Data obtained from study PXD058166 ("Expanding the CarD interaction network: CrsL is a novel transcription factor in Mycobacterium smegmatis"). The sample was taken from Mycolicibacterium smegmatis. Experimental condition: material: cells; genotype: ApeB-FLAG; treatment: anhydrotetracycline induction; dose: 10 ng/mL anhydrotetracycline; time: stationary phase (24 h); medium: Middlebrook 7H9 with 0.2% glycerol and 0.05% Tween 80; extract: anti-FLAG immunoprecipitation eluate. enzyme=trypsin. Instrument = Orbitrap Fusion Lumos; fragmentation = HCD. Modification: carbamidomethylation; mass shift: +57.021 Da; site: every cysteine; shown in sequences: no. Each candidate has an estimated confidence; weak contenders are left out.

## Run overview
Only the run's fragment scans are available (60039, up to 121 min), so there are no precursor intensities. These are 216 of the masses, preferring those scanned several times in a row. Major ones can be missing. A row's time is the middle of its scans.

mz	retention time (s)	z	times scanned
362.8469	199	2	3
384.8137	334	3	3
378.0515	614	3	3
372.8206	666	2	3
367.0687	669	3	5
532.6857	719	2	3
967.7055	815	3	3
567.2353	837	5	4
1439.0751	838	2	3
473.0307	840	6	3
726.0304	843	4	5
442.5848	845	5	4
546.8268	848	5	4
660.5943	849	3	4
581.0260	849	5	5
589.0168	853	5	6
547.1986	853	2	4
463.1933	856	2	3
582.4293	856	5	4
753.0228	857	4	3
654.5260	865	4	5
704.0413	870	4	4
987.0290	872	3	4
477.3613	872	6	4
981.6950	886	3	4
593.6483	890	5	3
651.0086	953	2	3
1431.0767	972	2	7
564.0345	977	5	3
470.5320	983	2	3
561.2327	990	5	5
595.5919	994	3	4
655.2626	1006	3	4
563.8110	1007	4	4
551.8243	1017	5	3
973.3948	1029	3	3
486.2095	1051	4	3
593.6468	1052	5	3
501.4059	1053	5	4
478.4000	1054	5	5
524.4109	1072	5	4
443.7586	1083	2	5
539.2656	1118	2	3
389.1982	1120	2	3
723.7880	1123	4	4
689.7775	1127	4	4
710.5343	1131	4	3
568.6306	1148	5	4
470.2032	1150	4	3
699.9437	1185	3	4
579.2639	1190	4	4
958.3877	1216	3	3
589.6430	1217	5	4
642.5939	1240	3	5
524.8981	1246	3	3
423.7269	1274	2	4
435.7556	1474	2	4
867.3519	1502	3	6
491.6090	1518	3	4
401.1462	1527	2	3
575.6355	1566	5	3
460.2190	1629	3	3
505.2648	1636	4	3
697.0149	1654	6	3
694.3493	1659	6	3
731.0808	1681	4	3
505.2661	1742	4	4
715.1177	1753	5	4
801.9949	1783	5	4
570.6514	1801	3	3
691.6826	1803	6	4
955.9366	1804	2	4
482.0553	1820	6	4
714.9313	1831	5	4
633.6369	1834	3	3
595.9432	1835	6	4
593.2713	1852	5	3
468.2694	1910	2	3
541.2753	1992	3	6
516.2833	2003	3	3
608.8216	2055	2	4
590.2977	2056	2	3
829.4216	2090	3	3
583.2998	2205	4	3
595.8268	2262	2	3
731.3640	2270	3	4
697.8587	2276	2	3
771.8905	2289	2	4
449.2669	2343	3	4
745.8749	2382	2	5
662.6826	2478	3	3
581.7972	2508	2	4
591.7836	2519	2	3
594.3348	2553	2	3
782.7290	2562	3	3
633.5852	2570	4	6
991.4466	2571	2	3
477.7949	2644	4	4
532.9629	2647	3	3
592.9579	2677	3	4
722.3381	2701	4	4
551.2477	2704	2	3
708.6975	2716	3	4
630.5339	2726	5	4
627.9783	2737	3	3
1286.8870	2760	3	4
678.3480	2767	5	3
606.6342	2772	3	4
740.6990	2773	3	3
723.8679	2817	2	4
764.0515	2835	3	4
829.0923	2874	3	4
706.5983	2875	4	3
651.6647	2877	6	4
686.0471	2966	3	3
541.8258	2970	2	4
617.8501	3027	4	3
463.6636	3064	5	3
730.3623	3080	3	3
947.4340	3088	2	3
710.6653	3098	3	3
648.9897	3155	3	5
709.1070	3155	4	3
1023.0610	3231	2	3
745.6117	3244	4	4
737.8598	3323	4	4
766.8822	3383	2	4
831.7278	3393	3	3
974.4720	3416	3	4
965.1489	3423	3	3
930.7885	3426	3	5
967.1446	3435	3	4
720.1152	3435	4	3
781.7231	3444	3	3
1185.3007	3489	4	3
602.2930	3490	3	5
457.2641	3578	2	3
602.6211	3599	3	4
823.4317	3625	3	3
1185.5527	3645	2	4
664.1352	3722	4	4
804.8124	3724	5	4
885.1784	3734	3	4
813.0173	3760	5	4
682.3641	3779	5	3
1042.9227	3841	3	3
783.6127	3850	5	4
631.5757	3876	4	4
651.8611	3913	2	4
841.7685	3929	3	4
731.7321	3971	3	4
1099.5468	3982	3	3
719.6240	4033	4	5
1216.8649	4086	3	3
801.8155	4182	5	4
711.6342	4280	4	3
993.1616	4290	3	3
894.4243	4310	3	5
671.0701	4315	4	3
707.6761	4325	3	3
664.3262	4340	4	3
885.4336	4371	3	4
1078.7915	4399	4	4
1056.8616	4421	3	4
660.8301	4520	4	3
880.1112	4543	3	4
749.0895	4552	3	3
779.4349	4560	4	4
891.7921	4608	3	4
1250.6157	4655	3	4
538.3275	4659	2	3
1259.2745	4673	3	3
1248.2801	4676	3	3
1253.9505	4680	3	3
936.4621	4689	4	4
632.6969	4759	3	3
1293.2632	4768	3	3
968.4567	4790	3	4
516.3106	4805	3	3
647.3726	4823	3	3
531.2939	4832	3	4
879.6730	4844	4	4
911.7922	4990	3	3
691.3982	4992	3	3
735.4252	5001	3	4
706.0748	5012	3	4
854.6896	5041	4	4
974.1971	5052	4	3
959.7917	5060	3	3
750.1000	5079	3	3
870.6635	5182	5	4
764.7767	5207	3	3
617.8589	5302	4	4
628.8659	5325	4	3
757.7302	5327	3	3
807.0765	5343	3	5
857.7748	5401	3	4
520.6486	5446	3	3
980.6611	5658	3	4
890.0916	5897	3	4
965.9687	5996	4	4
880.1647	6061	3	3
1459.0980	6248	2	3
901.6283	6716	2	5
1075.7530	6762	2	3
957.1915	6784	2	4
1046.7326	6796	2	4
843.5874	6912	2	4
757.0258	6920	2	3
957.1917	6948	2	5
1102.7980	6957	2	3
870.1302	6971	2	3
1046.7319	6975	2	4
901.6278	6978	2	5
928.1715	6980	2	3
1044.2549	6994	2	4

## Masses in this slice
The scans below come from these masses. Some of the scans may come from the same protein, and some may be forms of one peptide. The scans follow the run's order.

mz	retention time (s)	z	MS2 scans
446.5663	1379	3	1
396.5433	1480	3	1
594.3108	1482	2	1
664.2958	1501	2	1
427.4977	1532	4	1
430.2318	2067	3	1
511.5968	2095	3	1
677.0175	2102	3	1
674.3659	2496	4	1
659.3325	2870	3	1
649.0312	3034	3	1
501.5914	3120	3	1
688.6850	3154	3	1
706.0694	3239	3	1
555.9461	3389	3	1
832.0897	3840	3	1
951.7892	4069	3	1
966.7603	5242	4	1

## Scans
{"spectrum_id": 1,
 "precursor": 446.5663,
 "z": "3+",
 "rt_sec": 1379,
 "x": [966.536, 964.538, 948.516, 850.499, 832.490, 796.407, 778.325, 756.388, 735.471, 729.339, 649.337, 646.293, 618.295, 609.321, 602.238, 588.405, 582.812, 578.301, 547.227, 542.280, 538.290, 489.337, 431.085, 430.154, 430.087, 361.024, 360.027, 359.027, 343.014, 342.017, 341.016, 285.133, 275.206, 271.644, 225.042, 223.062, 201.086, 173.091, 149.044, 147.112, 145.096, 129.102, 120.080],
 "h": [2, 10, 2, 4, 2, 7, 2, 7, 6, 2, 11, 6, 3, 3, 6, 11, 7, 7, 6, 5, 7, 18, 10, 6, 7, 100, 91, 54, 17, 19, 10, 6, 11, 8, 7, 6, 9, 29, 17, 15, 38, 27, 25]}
Matched peaks:
* 578.30 = y5
* 649.34 = y6
* 796.41 = y7
* 542.28 = b5
* 271.64 = b5²⁺
* 120.08 = Imm-F
Peptide candidates:
- HLGPHFAAQGFR (prob. 0.90)
From: Hydrolase, alpha/beta fold family protein (MSMEG_1998, A0QTX4)
Another precursor seems to contribute: TAAENDFVTLKK (3+, m/z 446.24): y1 147.11, b2 173.09, y2 275.21, y4 489.34, y5 588.41, b6 602.24, y6 735.47, y7 850.50, y8 964.54

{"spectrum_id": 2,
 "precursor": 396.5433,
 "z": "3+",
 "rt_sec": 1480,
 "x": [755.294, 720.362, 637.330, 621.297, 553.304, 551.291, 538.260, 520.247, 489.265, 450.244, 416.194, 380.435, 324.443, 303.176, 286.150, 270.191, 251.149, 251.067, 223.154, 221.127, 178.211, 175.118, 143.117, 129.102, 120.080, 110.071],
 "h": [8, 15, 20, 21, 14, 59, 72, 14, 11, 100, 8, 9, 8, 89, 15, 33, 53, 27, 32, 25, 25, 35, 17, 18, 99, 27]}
Matched peaks:
* 175.12 = y1
* 303.18 = y3
* 450.24 = y4
* 551.29 = y5
* 251.15 = b2
* 538.26 = b5
* 637.33 = b6
* 286.15 = y3-NH3
* 520.25 = b5-H2O
* 720.36 = b7-H2O
* 223.15 = a2
* 110.07 = Imm-H
* 120.08 = Imm-F
Peptide candidates:
- HLATDVTFGAR (prob. 0.99)
From: Retinol dehydrogenase 13 (MSMEG_5430, A0R3D1)

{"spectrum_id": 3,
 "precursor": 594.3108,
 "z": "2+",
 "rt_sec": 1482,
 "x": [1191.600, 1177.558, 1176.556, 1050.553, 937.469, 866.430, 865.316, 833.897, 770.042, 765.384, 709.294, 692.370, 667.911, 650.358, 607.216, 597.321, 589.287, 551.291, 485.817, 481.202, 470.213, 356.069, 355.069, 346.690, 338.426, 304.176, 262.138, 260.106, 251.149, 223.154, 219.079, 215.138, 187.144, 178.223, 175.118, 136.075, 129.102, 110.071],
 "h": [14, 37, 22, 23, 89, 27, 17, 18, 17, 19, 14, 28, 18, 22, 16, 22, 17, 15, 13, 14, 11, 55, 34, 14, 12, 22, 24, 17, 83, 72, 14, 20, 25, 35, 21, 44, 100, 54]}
Same neutral mass as scan 2, at another charge and at about the same time. Recurring here: that scan's b2, y1 and y5.
Matched peaks:
* 175.12 = y1
* 551.29 = y5
* 650.36 = y6
* 765.38 = y7
* 866.43 = y8
* 937.47 = y9
* 1050.55 = y10
* 251.15 = b2
* 304.18 = b3-H2O
* 223.15 = a2
* 110.07 = Imm-H
Peptide candidates:
- HLATDVTFGAR (prob. 0.99)
From: Retinol dehydrogenase 13 (MSMEG_5430, A0R3D1)

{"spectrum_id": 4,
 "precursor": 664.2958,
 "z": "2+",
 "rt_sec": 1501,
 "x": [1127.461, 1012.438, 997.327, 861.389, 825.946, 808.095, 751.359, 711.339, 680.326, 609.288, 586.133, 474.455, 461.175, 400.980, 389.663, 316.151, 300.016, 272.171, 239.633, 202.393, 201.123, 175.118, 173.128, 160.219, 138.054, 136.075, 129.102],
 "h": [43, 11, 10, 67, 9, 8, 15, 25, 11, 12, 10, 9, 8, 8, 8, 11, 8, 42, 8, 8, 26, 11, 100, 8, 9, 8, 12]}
Matched peaks:
* 609.29 = y5
* 680.33 = y6
* 751.36 = y7
* 1012.44 = y9
* 1127.46 = y10
* 201.12 = b2
* 316.15 = b3
* 129.10 = y1-H2O
* 173.13 = a2
Peptide candidates:
- TVDTCAAEFDAK (prob. 0.90)
From: Carbamoyl phosphate synthase large chain (carB, A0QWS5)

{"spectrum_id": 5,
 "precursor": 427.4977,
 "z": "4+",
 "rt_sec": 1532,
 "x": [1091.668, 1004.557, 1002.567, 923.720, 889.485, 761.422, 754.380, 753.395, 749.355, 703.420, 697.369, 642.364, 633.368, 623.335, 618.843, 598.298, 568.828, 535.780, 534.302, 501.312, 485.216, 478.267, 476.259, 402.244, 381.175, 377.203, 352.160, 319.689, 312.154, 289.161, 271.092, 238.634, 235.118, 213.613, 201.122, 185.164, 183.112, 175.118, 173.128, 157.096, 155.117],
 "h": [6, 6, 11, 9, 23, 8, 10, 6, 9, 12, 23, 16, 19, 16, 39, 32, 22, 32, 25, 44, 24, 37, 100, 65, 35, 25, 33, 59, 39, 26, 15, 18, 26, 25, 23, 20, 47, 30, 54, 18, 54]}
Matched peaks:
* 175.12 = y1
* 476.26 = y4
* 238.63 = y4²⁺
* 703.42 = y6
* 889.49 = y8
* 1002.57 = y9
* 618.84 = y11²⁺
* 157.10 = b2
* 1004.56 = b10
Peptide candidates:
- VGSKVPHLADVKPFGR (prob. 0.90)
From: Dihydroxy-acid dehydratase (ilvD, I7FCR6)

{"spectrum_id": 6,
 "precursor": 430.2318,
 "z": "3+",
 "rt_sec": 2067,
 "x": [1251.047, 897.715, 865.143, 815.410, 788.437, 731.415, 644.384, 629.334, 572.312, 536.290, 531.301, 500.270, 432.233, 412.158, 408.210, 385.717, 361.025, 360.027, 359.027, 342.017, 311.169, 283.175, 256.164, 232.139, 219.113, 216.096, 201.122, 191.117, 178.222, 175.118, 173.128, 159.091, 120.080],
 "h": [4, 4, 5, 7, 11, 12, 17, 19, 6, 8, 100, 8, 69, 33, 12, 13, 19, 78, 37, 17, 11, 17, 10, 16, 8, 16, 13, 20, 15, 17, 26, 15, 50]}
Matched peaks:
* 175.12 = y1
* 232.14 = y2
* 572.31 = y5
* 629.33 = y6
* 815.41 = y7
* 408.21 = y7²⁺
* 500.27 = y9²⁺
* 219.11 = b2
* 191.12 = a2
* 256.16 = int. AAL
* 283.18 = int. GPK
* 120.08 = Imm-F
* 159.09 = Imm-W
Peptide candidates:
- FAALAWGPKDGR (prob. 0.99)
From: Hydrolase, alpha/beta fold family protein (MSMEG_1998, A0QTX4)
Another precursor seems to contribute: AGSLVAWR (2+, m/z 430.24): b3 216.10, y3 432.23, y4 531.30, y5 644.38, y6 731.42, y7 788.44

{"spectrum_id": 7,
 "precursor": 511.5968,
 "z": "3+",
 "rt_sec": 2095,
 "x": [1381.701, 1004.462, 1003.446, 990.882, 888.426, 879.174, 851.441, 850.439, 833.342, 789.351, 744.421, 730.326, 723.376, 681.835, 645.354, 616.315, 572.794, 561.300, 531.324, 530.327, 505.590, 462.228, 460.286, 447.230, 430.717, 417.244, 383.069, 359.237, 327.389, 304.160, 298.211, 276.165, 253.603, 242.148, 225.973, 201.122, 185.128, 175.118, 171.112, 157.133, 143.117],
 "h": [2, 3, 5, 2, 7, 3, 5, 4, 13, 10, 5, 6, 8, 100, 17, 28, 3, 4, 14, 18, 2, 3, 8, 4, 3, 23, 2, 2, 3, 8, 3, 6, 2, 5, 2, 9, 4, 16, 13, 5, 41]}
Matched peaks:
* 175.12 = y1
* 304.16 = y2
* 417.24 = y3
* 530.33 = y4
* 645.35 = y5
* 744.42 = y6
* 572.79 = y9²⁺
* 616.32 = y10²⁺
* 681.84 = y11²⁺
* 171.11 = b2
* 789.35 = b7
* 888.43 = b8
* 1003.45 = b9
* 143.12 = a2
* 505.59 = parent-H2O³⁺
Peptide candidates:
- GLMSREDVDIIER (prob. 0.99)
From: Dihydroxy-acid dehydratase (ilvD, I7FCR6)

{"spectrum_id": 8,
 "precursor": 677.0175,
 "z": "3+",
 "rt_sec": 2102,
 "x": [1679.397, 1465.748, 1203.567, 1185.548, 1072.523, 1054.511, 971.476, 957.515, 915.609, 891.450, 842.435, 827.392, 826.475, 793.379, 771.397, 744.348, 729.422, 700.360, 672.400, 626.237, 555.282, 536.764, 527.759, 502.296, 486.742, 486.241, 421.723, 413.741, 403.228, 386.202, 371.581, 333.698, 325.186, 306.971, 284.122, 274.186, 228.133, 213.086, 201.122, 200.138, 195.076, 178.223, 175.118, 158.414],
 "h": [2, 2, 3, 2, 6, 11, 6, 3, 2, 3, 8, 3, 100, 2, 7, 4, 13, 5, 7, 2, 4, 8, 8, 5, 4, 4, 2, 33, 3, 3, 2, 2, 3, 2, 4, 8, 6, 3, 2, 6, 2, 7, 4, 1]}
Matched peaks:
* 175.12 = y1
* 274.19 = y2
* 403.23 = y3
* 502.30 = y4
* 672.40 = y6
* 729.42 = y7
* 826.48 = y8
* 413.74 = y8²⁺
* 957.52 = y9
* 228.13 = b2
* 700.36 = b7
* 771.40 = b8
* 386.20 = b8²⁺
* 842.44 = b9
* 421.72 = b9²⁺
* 971.48 = b10
* 486.24 = b10²⁺
* 1072.52 = b11
* 536.76 = b11²⁺
* 1203.57 = b12
* 1054.51 = b11-H2O
* 527.76 = b11-H2O²⁺
* 1185.55 = b12-H2O
* 200.14 = a2
* 325.19 = int. PGGI
* 486.74 = b10²⁺ 13C
Peptide candidates:
- NLDKGTAAAETMPGGIVEVR (prob. 0.99)
From: Retinol dehydrogenase 13 (MSMEG_5430, A0R3D1)

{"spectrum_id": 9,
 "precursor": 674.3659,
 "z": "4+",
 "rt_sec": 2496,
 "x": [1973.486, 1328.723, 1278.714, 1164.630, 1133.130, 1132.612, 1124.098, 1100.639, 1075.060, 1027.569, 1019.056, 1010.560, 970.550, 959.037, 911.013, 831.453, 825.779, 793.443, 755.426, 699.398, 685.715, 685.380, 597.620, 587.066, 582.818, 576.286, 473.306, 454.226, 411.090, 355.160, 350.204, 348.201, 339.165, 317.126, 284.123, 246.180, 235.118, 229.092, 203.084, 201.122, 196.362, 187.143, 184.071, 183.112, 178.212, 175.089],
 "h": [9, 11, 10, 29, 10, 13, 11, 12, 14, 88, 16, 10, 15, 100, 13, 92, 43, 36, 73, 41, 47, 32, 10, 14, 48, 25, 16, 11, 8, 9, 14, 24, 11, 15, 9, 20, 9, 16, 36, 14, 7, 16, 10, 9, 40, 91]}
Matched peaks:
* 246.18 = y2
* 473.31 = y5
* 699.40 = y7
* 350.20 = y7²⁺
* 970.55 = y10
* 1027.57 = y11
* 1164.63 = y12
* 582.82 = y12²⁺
* 959.04 = y20²⁺
* 685.38 = y21³⁺
* 755.43 = y23³⁺
* 793.44 = y24³⁺
* 831.45 = y25³⁺
* 203.08 = b2
* 317.13 = b3
* 1019.06 = y21-NH3²⁺
* 175.09 = a2
* 183.11 = int. SL-H2O
* 201.12 = int. SL
* 229.09 = int. NN
* 235.12 = int. HP
* 284.12 = int. PEG
* 348.20 = int. PIH
* 355.16 = int. APEG
* 454.23 = int. PEGAV
* 685.72 = y21³⁺ 13C
Peptide candidates:
- AMNNPIHPTGGITILHGSLAPEGAVVK (prob. 0.90)
From: Dihydroxy-acid dehydratase (ilvD, I7FCR6)

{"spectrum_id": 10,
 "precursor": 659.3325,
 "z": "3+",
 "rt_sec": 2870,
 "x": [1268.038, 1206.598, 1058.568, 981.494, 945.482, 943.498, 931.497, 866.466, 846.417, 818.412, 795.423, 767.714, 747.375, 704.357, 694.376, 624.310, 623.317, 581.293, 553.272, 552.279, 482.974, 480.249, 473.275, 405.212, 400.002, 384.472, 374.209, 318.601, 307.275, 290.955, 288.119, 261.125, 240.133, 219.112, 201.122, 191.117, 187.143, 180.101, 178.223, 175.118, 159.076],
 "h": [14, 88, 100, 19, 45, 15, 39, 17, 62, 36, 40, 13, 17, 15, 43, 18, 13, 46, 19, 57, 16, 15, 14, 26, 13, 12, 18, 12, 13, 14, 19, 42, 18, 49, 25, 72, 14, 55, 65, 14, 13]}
Matched peaks:
* 480.25 = y4
* 581.29 = y5
* 694.38 = y6
* 795.42 = y7
* 866.47 = y8
* 981.49 = y9
* 1206.60 = y12
* 219.11 = b2
* 623.32 = b5
* 261.13 = y2-NH3
* 191.12 = a2
* 288.12 = int. DAT
* 405.21 = int. FEK
* 552.28 = int. FEKF
Peptide candidates:
- FAFEKFPGADATLTTTMK (prob. 0.99)
From: Carbamoyl phosphate synthase large chain (carB, A0QWS5)
Another precursor seems to contribute: LM[+15.9949]LVDVDADALK (2+, m/z 659.85): b3 374.21, b4 473.28, y8 846.42, y9 945.48, y10 1058.57

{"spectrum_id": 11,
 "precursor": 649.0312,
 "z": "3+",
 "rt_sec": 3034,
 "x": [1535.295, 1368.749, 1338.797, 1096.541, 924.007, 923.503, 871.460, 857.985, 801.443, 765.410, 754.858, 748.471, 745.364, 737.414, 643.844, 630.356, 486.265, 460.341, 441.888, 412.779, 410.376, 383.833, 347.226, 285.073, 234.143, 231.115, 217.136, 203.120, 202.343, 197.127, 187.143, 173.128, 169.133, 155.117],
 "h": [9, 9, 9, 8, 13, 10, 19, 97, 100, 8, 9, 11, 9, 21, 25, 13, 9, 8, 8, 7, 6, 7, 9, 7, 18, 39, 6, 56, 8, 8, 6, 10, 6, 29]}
Matched peaks:
* 234.14 = y2
* 347.23 = y3
* 737.41 = y13²⁺
* 801.44 = y15²⁺
* 857.99 = y16²⁺
* 923.50 = y17²⁺
* 231.12 = b2
* 203.12 = a2
* 924.01 = y17²⁺ 13C
Peptide candidates:
- VMLGATITQLRDEGLLSK (prob. 0.90)
From: Carbamoyl phosphate synthase large chain (carB, A0QWS5)

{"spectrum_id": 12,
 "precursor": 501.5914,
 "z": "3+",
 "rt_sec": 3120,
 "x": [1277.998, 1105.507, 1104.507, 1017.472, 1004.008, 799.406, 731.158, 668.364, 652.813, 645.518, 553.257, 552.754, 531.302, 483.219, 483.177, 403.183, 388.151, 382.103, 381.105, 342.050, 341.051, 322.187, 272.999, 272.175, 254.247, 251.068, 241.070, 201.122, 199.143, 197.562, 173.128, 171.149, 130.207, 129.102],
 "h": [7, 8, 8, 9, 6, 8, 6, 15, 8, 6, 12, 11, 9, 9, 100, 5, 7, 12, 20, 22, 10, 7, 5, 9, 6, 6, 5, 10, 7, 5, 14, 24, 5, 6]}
Matched peaks:
* 531.30 = y4
* 668.36 = y5
* 799.41 = y6
* 1017.47 = y8
* 1104.51 = y9
* 552.75 = y9²⁺
* 652.81 = y11²⁺
* 199.14 = b2
* 171.15 = a2
* 553.26 = y9²⁺ 13C
* 1105.51 = y9 13C
Peptide candidates:
- VVTVSSMMHWIGR (prob. 0.99)
From: Retinol dehydrogenase 13 (MSMEG_5430, A0R3D1)

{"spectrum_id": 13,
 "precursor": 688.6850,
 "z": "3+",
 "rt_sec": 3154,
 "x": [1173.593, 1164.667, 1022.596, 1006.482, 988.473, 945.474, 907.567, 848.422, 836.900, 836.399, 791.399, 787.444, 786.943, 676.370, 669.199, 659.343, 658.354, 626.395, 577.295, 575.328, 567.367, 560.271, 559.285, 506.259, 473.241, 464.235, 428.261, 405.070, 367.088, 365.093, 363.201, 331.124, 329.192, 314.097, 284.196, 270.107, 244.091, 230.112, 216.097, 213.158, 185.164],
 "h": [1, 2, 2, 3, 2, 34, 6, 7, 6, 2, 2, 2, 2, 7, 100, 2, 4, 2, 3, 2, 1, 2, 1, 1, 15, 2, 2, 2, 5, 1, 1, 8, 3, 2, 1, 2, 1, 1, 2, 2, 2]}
Matched peaks:
* 329.19 = y3
* 428.26 = y4
* 575.33 = y5
* 791.40 = y7
* 848.42 = y8
* 945.47 = y9
* 473.24 = y9²⁺
* 1173.59 = y11
* 230.11 = b2
* 506.26 = b4
* 577.30 = b5
* 676.37 = b6
* 1006.48 = b9
* 464.24 = y9-H2O²⁺
* 559.29 = b5-H2O
* 560.27 = b5-NH3
* 658.35 = b6-H2O
* 659.34 = b6-NH3
* 988.47 = b9-H2O
* 270.11 = int. PGD
* 331.12 = int. SQD
Peptide candidates:
- QTLYAVSQDLPGDTFVGPR (prob. 0.99)
From: Retinol dehydrogenase 13 (MSMEG_5430, A0R3D1)

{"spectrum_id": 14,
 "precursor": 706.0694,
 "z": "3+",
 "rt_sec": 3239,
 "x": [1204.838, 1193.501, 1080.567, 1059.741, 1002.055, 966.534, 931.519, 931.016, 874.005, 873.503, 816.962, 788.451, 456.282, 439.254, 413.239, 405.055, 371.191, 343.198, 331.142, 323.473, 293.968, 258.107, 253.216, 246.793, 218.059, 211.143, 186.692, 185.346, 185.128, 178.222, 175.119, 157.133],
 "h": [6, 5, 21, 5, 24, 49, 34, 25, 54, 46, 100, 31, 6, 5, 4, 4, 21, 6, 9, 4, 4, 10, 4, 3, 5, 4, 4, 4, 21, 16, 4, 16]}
Matched peaks:
* 175.12 = y1
* 788.45 = y14²⁺
* 816.96 = y15²⁺
* 873.50 = y16²⁺
* 931.02 = y17²⁺
* 966.53 = y18²⁺
* 1002.06 = y19²⁺
* 185.13 = b2
* 371.19 = b4
* 157.13 = a2
* 343.20 = a4
* 258.11 = int. AAD
* 874.01 = y16²⁺ 13C
* 931.52 = y17²⁺ 13C
Peptide candidates:
- IAADIGYPVLVRPSYVLGGR (prob. 0.90)
From: Carbamoyl phosphate synthase large chain (carB, A0QWS5)

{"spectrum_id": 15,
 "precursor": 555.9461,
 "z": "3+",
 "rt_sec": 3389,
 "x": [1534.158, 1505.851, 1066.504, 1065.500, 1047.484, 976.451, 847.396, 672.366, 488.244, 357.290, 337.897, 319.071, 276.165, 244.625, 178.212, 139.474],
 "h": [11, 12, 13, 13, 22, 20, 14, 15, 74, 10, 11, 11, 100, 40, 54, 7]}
Matched peaks:
* 276.17 = y2
* 488.24 = y4
* 244.63 = y4²⁺
* 672.37 = y6
* 1065.50 = b9
* 976.45 = b8-H2O
* 1047.48 = b9-H2O
* 1066.50 = b9 13C
Peptide candidates:
- EDLAHLWEALPDTR (prob. 0.90)
From: Hydrolase, alpha/beta fold family protein (MSMEG_1998, A0QTX4)

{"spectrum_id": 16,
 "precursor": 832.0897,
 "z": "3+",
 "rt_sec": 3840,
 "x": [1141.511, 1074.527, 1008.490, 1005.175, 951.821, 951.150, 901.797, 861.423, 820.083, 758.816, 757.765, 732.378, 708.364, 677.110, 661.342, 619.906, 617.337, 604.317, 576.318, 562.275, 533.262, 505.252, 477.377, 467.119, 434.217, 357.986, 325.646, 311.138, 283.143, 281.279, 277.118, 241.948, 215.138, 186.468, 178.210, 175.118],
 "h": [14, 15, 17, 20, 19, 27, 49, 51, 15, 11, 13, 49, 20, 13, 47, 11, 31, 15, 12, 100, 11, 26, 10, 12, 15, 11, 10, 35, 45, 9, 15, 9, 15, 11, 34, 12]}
Matched peaks:
* 175.12 = y1
* 434.22 = y3
* 505.25 = y4
* 562.28 = y5
* 661.34 = y6
* 732.38 = y7
* 861.42 = y8
* 1008.49 = y9
* 215.14 = b2
* 1074.53 = b10
* 708.36 = b13²⁺
* 277.12 = int. FE
Peptide candidates:
- LTDGTEKEVTIIDAFEAVGACVR (prob. 0.99)
From: Dihydroxy-acid dehydratase (ilvD, I7FCR6)

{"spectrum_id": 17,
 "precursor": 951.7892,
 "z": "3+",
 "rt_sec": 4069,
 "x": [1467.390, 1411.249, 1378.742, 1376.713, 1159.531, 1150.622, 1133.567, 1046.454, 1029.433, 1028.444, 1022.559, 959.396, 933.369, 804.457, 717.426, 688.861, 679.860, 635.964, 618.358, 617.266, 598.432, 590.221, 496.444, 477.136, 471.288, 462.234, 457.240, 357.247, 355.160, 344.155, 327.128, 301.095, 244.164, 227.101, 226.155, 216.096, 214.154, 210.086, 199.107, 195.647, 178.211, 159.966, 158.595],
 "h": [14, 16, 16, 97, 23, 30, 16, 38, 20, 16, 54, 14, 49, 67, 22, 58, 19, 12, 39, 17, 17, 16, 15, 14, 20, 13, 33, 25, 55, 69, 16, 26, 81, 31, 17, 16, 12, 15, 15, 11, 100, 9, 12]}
Matched peaks:
* 244.16 = y2
* 357.25 = y3
* 471.29 = y4
* 618.36 = y5
* 717.43 = y6
* 804.46 = y7
* 1022.56 = y9
* 1150.62 = y10
* 1376.71 = y12
* 688.86 = y12²⁺
* 216.10 = b2
* 344.16 = b3
* 457.24 = b4
* 617.27 = b5
* 933.37 = b9
* 1046.45 = b10
* 1159.53 = b11
* 226.16 = y2-H2O
* 679.86 = y12-H2O²⁺
* 327.13 = b3-NH3
* 1028.44 = b10-H2O
* 1029.43 = b10-NH3
* 199.11 = int. PE-CO
* 227.10 = int. PE
* 355.16 = int. PEQ
Peptide candidates:
- TNQICGSGDLICSAPEQAFSVFNLPK (prob. 0.99)
From: Carboxylesterase Culp6 homolog (MSMEG_6394, A0R619)

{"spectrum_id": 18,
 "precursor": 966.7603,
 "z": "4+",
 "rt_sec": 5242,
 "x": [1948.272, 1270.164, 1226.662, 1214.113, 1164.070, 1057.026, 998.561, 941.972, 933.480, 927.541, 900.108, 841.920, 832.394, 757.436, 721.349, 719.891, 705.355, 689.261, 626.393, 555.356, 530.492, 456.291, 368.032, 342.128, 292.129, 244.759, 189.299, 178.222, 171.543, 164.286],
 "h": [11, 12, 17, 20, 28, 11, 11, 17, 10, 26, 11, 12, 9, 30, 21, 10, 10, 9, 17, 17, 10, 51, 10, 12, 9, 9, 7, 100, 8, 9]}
Matched peaks:
* 456.29 = y4
* 555.36 = y5
* 626.39 = y6
* 757.44 = y7
* 927.54 = y9
* 1226.66 = y12
* 841.92 = b15²⁺
* 941.97 = b17²⁺
* 1057.03 = b19²⁺
* 1164.07 = b21²⁺
Peptide candidates:
- KLDLQDLASVHEFADTVETVDVLVNNAGIMAVPLAR (prob. 0.90)
From: Retinol dehydrogenase 13 (MSMEG_5430, A0R3D1)

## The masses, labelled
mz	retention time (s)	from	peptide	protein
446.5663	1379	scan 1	HLGPHFAAQGFR	Hydrolase, alpha/beta fold family protein (A0QTX4)
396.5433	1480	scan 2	HLATDVTFGAR	Retinol dehydrogenase 13 (A0R3D1)
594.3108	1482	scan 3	HLATDVTFGAR	Retinol dehydrogenase 13 (A0R3D1)
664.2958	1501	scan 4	TVDTCAAEFDAK	carB
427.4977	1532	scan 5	VGSKVPHLADVKPFGR	ilvD
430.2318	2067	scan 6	FAALAWGPKDGR	Hydrolase, alpha/beta fold family protein (A0QTX4)
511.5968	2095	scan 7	GLMSREDVDIIER	ilvD
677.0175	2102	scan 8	NLDKGTAAAETMPGGIVEVR	Retinol dehydrogenase 13 (A0R3D1)
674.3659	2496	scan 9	AMNNPIHPTGGITILHGSLAPEGAVVK	ilvD
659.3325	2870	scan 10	FAFEKFPGADATLTTTMK	carB
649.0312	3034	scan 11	VMLGATITQLRDEGLLSK	carB
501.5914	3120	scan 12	VVTVSSMMHWIGR	Retinol dehydrogenase 13 (A0R3D1)
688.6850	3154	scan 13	QTLYAVSQDLPGDTFVGPR	Retinol dehydrogenase 13 (A0R3D1)
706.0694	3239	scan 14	IAADIGYPVLVRPSYVLGGR	carB
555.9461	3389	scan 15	EDLAHLWEALPDTR	Hydrolase, alpha/beta fold family protein (A0QTX4)
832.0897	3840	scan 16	LTDGTEKEVTIIDAFEAVGACVR	ilvD
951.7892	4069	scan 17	TNQICGSGDLICSAPEQAFSVFNLPK	MSMEG_6394
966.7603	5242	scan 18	KLDLQDLASVHEFADTVETVDVLVNNAGIMAVPLAR	Retinol dehydrogenase 13 (A0R3D1)

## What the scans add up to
- Scans 1, 6 and 15: 3 peptides of Hydrolase, alpha/beta fold family protein (MSMEG_1998, A0QTX4). These scans cover residues 16-27, 44-55 and 190-203 of its 297 residues.
- Scans 2, 3, 8, 12, 13 and 18: 5 peptides of Retinol dehydrogenase 13 (MSMEG_5430, A0R3D1). These scans cover residues 47-102, 133-145 and 222-251 of its 290 residues.
- Scans 4, 10, 11 and 14: 4 peptides of Carbamoyl phosphate synthase large chain (carB, A0QWS5). These scans cover residues 366-383, 530-541, 718-737 and 882-899 of its 1115 residues.
- Scans 5, 7, 9 and 16: 4 peptides of Dihydroxy-acid dehydratase (ilvD, I7FCR6). These scans cover residues 166-201, 312-327 and 383-409 of its 571 residues.